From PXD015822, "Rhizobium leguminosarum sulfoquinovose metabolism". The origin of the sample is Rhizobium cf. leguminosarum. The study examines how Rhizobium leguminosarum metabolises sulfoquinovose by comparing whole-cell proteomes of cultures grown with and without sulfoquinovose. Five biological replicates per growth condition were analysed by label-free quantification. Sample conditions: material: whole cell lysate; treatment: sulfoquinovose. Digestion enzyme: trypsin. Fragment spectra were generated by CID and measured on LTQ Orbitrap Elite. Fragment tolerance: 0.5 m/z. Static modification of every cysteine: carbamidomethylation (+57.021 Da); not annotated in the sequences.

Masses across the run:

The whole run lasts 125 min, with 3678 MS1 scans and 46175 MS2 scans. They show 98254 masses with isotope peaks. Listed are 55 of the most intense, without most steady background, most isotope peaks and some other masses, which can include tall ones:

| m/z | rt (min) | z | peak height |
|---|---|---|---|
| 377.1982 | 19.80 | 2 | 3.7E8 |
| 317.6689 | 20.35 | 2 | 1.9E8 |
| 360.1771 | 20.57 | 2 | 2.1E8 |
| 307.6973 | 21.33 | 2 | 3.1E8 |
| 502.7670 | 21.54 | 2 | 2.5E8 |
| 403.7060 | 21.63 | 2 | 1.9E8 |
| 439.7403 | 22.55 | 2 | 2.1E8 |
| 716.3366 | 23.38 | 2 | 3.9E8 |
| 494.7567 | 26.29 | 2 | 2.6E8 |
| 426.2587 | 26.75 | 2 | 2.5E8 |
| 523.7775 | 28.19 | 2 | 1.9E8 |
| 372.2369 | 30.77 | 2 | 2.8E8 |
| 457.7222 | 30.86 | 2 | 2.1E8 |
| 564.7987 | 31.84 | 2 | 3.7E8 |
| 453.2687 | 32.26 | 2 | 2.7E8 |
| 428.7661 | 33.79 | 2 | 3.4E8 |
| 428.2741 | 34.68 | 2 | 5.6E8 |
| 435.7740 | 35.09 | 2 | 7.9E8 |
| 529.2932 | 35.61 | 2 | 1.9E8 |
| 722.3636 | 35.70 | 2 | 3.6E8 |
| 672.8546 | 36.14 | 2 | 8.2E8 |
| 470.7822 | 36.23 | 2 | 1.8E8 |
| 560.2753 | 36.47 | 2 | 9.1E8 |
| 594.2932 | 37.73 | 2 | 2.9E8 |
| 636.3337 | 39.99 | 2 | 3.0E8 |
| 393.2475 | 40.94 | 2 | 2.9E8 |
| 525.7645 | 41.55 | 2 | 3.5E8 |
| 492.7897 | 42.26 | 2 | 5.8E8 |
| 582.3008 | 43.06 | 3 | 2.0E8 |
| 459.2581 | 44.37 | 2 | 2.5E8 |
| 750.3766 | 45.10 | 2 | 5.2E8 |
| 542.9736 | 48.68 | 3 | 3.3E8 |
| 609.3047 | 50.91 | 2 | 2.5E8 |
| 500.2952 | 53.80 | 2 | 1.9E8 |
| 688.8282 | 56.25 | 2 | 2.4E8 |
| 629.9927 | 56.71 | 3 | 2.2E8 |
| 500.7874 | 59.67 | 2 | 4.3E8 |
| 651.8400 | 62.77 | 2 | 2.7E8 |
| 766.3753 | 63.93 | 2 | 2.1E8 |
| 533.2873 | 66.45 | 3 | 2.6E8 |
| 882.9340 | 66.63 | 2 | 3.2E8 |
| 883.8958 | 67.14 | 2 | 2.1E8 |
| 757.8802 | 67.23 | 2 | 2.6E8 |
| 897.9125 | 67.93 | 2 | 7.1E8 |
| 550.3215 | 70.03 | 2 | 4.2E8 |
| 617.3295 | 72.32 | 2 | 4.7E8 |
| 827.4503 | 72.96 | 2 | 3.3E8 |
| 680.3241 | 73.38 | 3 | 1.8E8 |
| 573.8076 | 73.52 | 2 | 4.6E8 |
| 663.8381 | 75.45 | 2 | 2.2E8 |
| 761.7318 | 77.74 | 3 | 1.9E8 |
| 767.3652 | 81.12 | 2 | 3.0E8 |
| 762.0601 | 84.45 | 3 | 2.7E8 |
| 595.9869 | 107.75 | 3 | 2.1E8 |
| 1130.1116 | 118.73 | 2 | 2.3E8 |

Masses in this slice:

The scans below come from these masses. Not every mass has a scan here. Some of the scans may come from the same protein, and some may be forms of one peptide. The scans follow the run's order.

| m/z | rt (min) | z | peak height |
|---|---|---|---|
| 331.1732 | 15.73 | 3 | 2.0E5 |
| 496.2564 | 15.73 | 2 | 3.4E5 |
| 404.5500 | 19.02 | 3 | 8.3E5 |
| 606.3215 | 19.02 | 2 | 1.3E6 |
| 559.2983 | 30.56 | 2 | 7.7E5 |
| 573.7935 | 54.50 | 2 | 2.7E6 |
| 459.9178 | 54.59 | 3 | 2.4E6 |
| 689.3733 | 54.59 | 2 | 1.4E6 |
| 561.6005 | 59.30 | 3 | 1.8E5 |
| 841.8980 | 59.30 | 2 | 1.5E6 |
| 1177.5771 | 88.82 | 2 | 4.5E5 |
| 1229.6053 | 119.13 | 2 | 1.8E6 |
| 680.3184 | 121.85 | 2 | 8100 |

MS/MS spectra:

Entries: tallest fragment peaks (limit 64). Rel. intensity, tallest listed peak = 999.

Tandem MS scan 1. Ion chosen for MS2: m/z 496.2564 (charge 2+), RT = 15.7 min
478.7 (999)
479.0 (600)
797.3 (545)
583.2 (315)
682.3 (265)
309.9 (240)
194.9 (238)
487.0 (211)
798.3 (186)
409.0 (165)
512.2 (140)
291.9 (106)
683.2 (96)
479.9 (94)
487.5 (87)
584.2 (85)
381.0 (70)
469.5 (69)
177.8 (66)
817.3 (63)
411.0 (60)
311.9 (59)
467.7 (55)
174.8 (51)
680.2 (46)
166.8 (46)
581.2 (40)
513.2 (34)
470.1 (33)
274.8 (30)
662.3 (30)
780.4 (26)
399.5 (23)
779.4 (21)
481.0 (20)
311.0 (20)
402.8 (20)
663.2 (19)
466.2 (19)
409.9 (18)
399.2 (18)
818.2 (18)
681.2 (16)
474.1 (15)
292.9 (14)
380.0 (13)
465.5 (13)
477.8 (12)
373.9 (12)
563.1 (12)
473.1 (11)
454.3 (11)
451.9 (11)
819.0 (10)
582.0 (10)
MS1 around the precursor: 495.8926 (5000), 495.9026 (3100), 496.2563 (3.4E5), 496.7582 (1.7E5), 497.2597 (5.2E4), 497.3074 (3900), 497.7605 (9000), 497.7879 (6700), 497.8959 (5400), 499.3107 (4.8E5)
Interpretation: GHDVATVHR
Chance of being right: 0.99
Source protein: Glutamine-dependent NAD(+) synthetase (nadE, A0AAJ1ABH5, Rhizobium leguminosarum)
Peak annotations: 174.8 -> y1, 194.9 -> b2, 291.9 -> b3-H2O or y5++, 309.9 -> b3, 311.9 -> y2, 381.0 -> a4, 409.0 -> b4, 409.9 -> b4 iso1, 411.0 -> y3, 467.7 -> y8++, 487.0 -> prec-H2O++, 512.2 -> y4, 513.2 -> y4 iso1, 581.2 -> b6, 582.0 -> b6 iso1, 583.2 -> y5, 584.2 -> y5 iso1, 662.3 -> b7-H2O, 680.2 -> b7, 681.2 -> b7 iso1, 682.3 -> y6, 683.2 -> y6 iso1, 779.4 -> y7-H2O, 797.3 -> y7, 798.3 -> y7 iso1, 817.3 -> b8, 818.2 -> b8 iso1

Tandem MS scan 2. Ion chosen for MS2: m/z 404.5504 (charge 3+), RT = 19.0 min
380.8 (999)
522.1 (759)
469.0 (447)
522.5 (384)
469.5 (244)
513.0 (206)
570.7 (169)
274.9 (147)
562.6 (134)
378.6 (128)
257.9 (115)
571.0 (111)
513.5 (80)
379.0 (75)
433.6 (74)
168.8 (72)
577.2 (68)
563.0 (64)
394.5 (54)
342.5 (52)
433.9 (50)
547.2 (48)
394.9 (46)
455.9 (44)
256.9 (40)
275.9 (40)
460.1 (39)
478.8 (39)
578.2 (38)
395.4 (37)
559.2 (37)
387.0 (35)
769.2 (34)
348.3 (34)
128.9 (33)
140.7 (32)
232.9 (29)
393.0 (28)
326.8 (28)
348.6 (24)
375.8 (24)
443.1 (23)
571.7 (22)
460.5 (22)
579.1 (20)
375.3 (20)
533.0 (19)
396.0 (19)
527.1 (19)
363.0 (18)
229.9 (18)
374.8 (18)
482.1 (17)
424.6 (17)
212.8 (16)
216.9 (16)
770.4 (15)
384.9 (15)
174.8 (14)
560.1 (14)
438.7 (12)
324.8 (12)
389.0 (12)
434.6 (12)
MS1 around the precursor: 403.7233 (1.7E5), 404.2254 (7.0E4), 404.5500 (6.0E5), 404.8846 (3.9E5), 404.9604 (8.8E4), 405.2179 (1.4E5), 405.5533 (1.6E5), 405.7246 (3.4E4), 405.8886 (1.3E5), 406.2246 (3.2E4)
Interpretation: APSAELRPDQK
Chance of being right: 0.99
Source protein: Glutamine-dependent NAD(+) synthetase (nadE, A0AAJ1ABH5, Rhizobium leguminosarum)
Peak annotations: 168.8 -> b2, 256.9 -> y2-H2O, 257.9 -> y2-NH3, 274.9 -> y2, 378.6 -> y6++, 380.8 -> y10+++, 443.1 -> y7++, 455.9 -> b5, 469.0 -> b9++, 478.8 -> y8++, 513.0 -> y9-H2O++, 522.1 -> y9++, 570.7 -> y10++

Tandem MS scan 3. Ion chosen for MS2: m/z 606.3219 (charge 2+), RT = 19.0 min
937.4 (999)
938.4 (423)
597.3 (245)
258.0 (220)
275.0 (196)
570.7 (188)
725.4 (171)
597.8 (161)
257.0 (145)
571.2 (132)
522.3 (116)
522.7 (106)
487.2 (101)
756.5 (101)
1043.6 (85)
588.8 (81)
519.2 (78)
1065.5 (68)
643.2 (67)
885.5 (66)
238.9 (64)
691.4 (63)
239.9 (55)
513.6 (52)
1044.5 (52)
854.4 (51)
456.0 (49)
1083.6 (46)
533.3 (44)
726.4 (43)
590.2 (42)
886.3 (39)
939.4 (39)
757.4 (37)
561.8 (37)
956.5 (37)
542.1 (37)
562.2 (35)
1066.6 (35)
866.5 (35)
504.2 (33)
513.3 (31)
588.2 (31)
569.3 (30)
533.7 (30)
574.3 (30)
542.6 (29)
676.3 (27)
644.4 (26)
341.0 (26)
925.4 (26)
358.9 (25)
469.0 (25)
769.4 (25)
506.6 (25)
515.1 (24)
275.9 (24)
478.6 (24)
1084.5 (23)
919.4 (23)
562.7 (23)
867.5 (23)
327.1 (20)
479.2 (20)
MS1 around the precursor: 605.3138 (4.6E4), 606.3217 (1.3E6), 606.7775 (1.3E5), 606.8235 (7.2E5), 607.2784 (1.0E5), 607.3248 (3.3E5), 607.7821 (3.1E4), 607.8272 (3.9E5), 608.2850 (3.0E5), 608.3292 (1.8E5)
Same neutral mass as scan 2, in a different charge state and at about the same time. The peaks in common include that scan's b5, y2, y9++ and y10++.
Interpretation: APSAELRPDQK
Chance of being right: 0.99
Source protein: Glutamine-dependent NAD(+) synthetase (nadE, A0AAJ1ABH5, Rhizobium leguminosarum)
Peak annotations: 257.0 -> y2-H2O, 258.0 -> y2-NH3, 275.0 -> y2, 327.1 -> b4, 456.0 -> b5, 487.2 -> y4, 522.3 -> y9++, 569.3 -> b6, 570.7 -> y10++, 597.3 -> prec-H2O++, 643.2 -> y5, 644.4 -> y5 iso1, 725.4 -> b7, 726.4 -> b7 iso1, 756.5 -> y6, 757.4 -> y6 iso1, 885.5 -> y7, 919.4 -> b9-H2O, 937.4 -> b9, 938.4 -> b9 iso1, 956.5 -> y8, 1043.6 -> y9, 1044.5 -> y9 iso1, 1065.5 -> b10, 1066.6 -> b10 iso1

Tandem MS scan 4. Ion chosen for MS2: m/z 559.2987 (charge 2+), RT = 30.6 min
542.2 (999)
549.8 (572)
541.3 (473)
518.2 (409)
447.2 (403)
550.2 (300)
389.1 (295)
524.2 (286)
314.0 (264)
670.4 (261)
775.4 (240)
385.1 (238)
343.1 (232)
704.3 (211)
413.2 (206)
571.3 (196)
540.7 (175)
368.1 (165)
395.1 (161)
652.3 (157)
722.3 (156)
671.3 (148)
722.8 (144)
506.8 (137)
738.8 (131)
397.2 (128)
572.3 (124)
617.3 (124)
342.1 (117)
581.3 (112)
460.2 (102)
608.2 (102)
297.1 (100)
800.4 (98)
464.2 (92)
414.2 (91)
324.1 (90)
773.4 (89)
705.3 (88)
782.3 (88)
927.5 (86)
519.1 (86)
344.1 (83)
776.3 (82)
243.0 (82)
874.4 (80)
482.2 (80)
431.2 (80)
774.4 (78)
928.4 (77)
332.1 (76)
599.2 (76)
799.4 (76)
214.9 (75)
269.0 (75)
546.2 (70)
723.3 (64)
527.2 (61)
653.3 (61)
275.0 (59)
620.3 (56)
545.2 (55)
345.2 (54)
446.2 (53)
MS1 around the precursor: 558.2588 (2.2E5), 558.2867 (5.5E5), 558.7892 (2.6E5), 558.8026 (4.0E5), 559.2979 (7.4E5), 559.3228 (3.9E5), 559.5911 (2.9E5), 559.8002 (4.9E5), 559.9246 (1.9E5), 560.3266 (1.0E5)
Interpretation: no reliable match

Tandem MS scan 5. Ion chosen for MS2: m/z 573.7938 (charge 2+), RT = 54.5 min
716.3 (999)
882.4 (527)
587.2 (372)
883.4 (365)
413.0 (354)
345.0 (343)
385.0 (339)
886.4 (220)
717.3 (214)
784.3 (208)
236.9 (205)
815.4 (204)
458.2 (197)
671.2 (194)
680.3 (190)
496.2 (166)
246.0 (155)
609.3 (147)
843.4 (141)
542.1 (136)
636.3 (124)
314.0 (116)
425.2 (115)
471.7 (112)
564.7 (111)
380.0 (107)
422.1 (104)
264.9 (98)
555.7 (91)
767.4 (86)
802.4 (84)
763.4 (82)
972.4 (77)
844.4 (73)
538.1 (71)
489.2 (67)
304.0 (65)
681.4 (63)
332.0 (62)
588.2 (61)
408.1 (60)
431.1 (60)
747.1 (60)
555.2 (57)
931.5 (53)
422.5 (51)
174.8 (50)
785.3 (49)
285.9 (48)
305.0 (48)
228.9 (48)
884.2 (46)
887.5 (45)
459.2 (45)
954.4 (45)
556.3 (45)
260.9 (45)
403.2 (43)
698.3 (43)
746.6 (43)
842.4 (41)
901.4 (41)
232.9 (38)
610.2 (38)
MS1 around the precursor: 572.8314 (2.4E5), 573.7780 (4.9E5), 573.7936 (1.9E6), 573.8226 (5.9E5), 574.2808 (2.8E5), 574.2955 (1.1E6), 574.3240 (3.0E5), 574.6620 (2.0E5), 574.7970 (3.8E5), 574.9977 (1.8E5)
Interpretation: EMAVEEIVAR
Chance of being right: 0.99
Source protein: Glutamine-dependent NAD(+) synthetase (nadE, A0AAJ1ABH5, Rhizobium leguminosarum)
Peak annotations: 232.9 -> a2, 246.0 -> y2, 260.9 -> b2, 304.0 -> a3, 314.0 -> b3-H2O, 332.0 -> b3, 345.0 -> y3, 403.2 -> a4, 408.1 -> y7++, 413.0 -> b4-H2O, 431.1 -> b4, 458.2 -> y4, 459.2 -> y4 iso1, 542.1 -> b5-H2O, 564.7 -> prec-H2O++, 587.2 -> y5, 588.2 -> y5 iso1, 671.2 -> b6-H2O, 698.3 -> y6-H2O, 716.3 -> y6, 717.3 -> y6 iso1, 784.3 -> b7-H2O, 785.3 -> b7-H2O iso1, 802.4 -> b7, 815.4 -> y7, 886.4 -> y8, 887.5 -> y8 iso1, 901.4 -> b8, 954.4 -> b9-H2O, 972.4 -> b9

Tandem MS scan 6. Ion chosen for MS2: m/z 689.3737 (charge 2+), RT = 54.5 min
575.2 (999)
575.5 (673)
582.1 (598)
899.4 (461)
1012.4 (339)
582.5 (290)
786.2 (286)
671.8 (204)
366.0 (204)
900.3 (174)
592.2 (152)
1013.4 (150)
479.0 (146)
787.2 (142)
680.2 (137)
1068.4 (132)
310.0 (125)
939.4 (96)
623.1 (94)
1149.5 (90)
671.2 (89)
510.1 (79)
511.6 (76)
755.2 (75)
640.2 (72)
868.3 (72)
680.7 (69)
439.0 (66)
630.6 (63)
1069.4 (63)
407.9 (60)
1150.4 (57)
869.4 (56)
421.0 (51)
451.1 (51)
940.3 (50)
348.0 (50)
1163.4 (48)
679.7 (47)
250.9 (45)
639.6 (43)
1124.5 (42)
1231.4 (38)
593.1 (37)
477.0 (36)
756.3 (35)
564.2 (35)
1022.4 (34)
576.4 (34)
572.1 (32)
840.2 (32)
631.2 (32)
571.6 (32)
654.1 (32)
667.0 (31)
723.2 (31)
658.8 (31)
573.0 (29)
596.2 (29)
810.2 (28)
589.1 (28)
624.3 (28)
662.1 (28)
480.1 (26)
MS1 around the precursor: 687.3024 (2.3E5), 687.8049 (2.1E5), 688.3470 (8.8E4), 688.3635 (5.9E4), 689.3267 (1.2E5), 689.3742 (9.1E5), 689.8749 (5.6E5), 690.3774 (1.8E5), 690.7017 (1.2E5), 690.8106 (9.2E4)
Interpretation: VEHLLYLAEYK
Chance of being right: 0.99
Source protein: Glutamine-dependent NAD(+) synthetase (nadE, A0AAJ1ABH5, Rhizobium leguminosarum)
Peak annotations: 310.0 -> y2, 348.0 -> b3-H2O, 366.0 -> b3, 421.0 -> y3-H2O, 439.0 -> y3, 451.1 -> a4, 479.0 -> b4, 480.1 -> b4 iso1, 510.1 -> y4, 564.2 -> a5, 575.2 -> y9++, 592.2 -> b5, 593.1 -> b5 iso1, 623.1 -> y5, 624.3 -> y5 iso1, 680.2 -> prec-H2O++, 755.2 -> b6, 756.3 -> b6 iso1, 786.2 -> y6, 787.2 -> y6 iso1, 868.3 -> b7, 899.4 -> y7, 900.3 -> y7 iso1, 939.4 -> b8, 940.3 -> b8 iso1, 1012.4 -> y8, 1013.4 -> y8 iso1, 1068.4 -> b9, 1069.4 -> b9 iso1, 1149.5 -> y9, 1150.4 -> y9 iso1, 1231.4 -> b10

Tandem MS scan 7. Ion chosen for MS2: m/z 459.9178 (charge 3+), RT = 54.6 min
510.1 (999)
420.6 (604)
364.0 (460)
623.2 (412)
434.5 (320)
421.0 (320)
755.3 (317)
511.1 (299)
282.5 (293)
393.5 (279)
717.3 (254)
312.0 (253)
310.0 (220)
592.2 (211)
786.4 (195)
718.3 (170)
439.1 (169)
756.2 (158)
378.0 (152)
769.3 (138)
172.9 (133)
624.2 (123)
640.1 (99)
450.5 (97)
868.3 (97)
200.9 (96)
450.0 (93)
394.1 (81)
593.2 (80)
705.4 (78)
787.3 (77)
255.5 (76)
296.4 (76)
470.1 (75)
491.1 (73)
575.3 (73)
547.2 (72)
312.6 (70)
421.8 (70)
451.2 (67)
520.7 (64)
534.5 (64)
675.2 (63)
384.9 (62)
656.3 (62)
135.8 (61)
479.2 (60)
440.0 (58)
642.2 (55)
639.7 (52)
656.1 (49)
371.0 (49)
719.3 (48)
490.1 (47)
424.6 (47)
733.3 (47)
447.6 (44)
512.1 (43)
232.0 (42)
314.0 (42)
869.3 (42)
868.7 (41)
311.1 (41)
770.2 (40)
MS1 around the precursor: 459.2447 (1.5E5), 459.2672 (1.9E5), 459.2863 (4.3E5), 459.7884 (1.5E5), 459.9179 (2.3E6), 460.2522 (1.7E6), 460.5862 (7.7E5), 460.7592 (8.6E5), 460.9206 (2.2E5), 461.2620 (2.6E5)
The same neutral mass as scan 6, in a different charge state and at about the same time. Shared peaks include that scan's b6, b7, y2, y3, y4, y5, y6 and y9++.
Interpretation: VEHLLYLAEYK
Chance of being right: 0.99
Source protein: Glutamine-dependent NAD(+) synthetase (nadE, A0AAJ1ABH5, Rhizobium leguminosarum)
Peak annotations: 255.5 -> y4++, 310.0 -> y2, 312.0 -> y5++, 378.0 -> b6++ or y9-H2O+++, 393.5 -> y6++, 434.5 -> b7++, 439.1 -> y3, 440.0 -> y3 iso1, 450.5 -> y7++, 479.2 -> b4, 510.1 -> y4, 511.1 -> y4 iso1, 575.3 -> y9++, 592.2 -> b5, 593.2 -> b5 iso1, 623.2 -> y5, 624.2 -> y5 iso1, 640.1 -> y10++, 755.3 -> b6, 756.2 -> b6 iso1, 769.3 -> y6-NH3, 770.2 -> y6-NH3 iso1, 786.4 -> y6, 787.3 -> y6 iso1, 868.3 -> b7

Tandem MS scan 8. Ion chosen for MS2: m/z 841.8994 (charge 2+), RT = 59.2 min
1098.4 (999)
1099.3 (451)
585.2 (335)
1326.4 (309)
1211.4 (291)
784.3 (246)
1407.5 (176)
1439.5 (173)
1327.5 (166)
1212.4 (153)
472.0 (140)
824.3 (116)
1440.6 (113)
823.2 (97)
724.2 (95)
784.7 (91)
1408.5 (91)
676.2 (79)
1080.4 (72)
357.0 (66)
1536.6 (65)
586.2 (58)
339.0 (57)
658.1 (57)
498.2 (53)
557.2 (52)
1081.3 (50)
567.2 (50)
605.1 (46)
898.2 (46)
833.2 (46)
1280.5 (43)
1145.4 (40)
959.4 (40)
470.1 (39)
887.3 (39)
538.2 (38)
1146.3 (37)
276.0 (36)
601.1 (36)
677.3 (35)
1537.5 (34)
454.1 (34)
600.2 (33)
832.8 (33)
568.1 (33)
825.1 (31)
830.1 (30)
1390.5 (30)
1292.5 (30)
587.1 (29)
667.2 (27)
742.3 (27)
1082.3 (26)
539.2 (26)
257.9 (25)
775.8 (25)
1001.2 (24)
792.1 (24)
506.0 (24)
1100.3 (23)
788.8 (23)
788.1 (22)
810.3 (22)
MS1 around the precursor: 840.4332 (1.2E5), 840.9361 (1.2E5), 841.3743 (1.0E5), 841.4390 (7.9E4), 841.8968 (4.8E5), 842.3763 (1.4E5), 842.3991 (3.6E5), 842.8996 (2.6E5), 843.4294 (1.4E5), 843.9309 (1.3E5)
Interpretation: DKIDLPNYGEFDEK
Chance of being right: 0.99
Source protein: Glutamine-dependent NAD(+) synthetase (nadE, A0AAJ1ABH5, Rhizobium leguminosarum)
Peak annotations: 276.0 -> y2, 339.0 -> b3-H2O, 357.0 -> b3, 454.1 -> b4-H2O, 472.0 -> b4, 538.2 -> y4, 557.2 -> a5, 567.2 -> b5-H2O, 585.2 -> b5, 586.2 -> b5 iso1, 667.2 -> y5, 724.2 -> y6, 784.3 -> y13++, 832.8 -> prec-H2O++, 887.3 -> y7, 959.4 -> b8, 1001.2 -> y8, 1080.4 -> y9-H2O, 1098.4 -> y9, 1099.3 -> y9 iso1, 1145.4 -> b10, 1211.4 -> y10, 1212.4 -> y10 iso1, 1292.5 -> b11, 1326.4 -> y11, 1327.5 -> y11 iso1, 1390.5 -> b12-NH3, 1407.5 -> b12, 1408.5 -> b12 iso1, 1439.5 -> y12, 1440.6 -> y12 iso1, 1536.6 -> b13, 1537.5 -> b13 iso1

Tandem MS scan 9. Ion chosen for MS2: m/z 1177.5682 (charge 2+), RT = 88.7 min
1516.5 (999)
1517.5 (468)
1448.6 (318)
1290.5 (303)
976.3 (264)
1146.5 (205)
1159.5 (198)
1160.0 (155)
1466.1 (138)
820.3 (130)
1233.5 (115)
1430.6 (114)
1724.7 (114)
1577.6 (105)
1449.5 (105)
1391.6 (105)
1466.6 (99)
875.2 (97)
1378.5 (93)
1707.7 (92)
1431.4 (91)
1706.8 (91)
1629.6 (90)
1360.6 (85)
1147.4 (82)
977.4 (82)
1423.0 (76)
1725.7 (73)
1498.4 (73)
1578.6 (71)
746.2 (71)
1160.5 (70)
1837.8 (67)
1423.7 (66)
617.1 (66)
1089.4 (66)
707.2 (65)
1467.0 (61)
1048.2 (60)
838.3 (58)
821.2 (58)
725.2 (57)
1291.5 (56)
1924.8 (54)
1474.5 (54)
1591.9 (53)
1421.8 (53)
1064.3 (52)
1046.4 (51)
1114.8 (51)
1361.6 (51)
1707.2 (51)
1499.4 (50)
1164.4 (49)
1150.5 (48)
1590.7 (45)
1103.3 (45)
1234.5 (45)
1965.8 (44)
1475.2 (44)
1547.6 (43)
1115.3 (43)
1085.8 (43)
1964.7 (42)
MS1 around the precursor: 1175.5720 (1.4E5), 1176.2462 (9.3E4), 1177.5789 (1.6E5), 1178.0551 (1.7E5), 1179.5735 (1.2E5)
Interpretation: SSALASLFEGTGSGITEENLQSR
Chance of being right: 0.90
Source protein: Glutamine-dependent NAD(+) synthetase (nadE, A0AAJ1ABH5, Rhizobium leguminosarum)
Peak annotations: 746.2 -> y6, 875.2 -> y7, 976.3 -> y8, 977.4 -> y8 iso1, 1046.4 -> b11-H2O, 1064.3 -> b11, 1089.4 -> y9, 1103.3 -> b12-H2O, 1146.5 -> y10, 1147.4 -> y10 iso1, 1233.5 -> y11, 1234.5 -> y11 iso1, 1290.5 -> y12, 1291.5 -> y12 iso1, 1360.6 -> b15-H2O, 1378.5 -> b15, 1391.6 -> y13, 1430.6 -> y14-H2O, 1431.4 -> y14-H2O iso1, 1448.6 -> y14, 1449.5 -> y14 iso1, 1577.6 -> y15, 1578.6 -> y15 iso1, 1590.7 -> b17-H2O, 1706.8 -> y16-H2O, 1724.7 -> y16, 1725.7 -> y16 iso1, 1837.8 -> y17, 1924.8 -> y18, 1964.7 -> b20, 1965.8 -> b20 iso1

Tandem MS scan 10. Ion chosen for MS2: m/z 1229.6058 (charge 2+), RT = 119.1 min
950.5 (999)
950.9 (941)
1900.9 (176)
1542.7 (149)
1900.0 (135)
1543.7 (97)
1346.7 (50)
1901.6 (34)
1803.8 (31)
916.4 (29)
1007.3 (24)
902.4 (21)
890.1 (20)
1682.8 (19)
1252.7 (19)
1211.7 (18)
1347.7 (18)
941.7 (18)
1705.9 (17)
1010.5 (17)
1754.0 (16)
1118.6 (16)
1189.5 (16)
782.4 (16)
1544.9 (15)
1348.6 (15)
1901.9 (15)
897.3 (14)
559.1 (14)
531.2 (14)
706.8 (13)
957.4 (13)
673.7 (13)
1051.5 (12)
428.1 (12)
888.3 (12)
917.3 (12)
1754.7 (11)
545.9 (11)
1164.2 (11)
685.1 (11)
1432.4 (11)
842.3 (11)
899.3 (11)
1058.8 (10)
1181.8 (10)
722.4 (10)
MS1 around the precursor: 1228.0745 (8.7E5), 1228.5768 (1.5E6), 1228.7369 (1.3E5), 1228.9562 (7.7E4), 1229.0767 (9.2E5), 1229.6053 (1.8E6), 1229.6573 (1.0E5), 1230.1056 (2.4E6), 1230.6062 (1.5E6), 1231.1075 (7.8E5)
Interpretation: DQDSLPPYPVLDDILECLVEK
Chance of being right: 0.90
Source protein: Glutamine-dependent NAD(+) synthetase (nadE, A0AAJ1ABH5, Rhizobium leguminosarum)
Peak annotations: 902.4 -> y15++, 916.4 -> b8, 917.3 -> b8 iso1, 950.5 -> y16++, 1007.3 -> y17++, 1118.6 -> y9, 1346.7 -> y11, 1347.7 -> y11 iso1, 1542.7 -> y13, 1543.7 -> y13 iso1, 1900.0 -> y16, 1900.9 -> y16 iso1

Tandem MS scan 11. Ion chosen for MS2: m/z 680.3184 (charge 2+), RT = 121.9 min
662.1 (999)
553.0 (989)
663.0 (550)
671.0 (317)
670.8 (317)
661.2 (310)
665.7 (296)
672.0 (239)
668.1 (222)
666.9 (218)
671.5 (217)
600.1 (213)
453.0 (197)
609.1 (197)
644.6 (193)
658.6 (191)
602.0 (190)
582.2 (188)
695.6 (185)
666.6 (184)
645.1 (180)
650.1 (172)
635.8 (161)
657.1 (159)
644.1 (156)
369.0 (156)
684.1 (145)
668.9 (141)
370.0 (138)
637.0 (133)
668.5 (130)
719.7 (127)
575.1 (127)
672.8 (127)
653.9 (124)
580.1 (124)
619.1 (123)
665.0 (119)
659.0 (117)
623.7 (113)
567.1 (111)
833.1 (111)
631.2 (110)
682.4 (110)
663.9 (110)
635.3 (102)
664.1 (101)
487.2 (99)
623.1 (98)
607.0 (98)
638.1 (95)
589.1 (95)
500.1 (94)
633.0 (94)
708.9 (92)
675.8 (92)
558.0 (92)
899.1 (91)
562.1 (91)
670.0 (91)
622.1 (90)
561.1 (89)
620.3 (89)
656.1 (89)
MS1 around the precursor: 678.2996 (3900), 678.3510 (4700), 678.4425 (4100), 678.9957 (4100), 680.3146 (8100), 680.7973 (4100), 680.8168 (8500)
Interpretation: no confident match

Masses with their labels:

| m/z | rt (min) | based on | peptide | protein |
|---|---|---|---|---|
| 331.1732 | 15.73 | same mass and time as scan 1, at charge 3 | GHDVATVHR | nadE |
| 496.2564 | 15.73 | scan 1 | GHDVATVHR | nadE |
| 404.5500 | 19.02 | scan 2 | APSAELRPDQK | nadE |
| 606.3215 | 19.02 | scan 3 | APSAELRPDQK | nadE |
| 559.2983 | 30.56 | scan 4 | unknown | - |
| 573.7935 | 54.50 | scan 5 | EMAVEEIVAR | nadE |
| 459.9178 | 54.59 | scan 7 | VEHLLYLAEYK | nadE |
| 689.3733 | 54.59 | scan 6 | VEHLLYLAEYK | nadE |
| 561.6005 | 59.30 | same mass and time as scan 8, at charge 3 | DKIDLPNYGEFDEK | nadE |
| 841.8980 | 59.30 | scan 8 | DKIDLPNYGEFDEK | nadE |
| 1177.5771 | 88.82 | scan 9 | SSALASLFEGTGSGITEENLQSR | nadE |
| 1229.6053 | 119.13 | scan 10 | DQDSLPPYPVLDDILECLVEK | nadE |
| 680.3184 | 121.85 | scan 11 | unknown | - |

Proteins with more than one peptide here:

- Scans 1, 2, 3, 5, 6, 7, 8, 9 and 10: 7 peptides of Glutamine-dependent NAD(+) synthetase (nadE, A0AAJ1ABH5, Rhizobium leguminosarum). These scans cover residues 119-132, 363-385 and 468-529 of its 559 residues.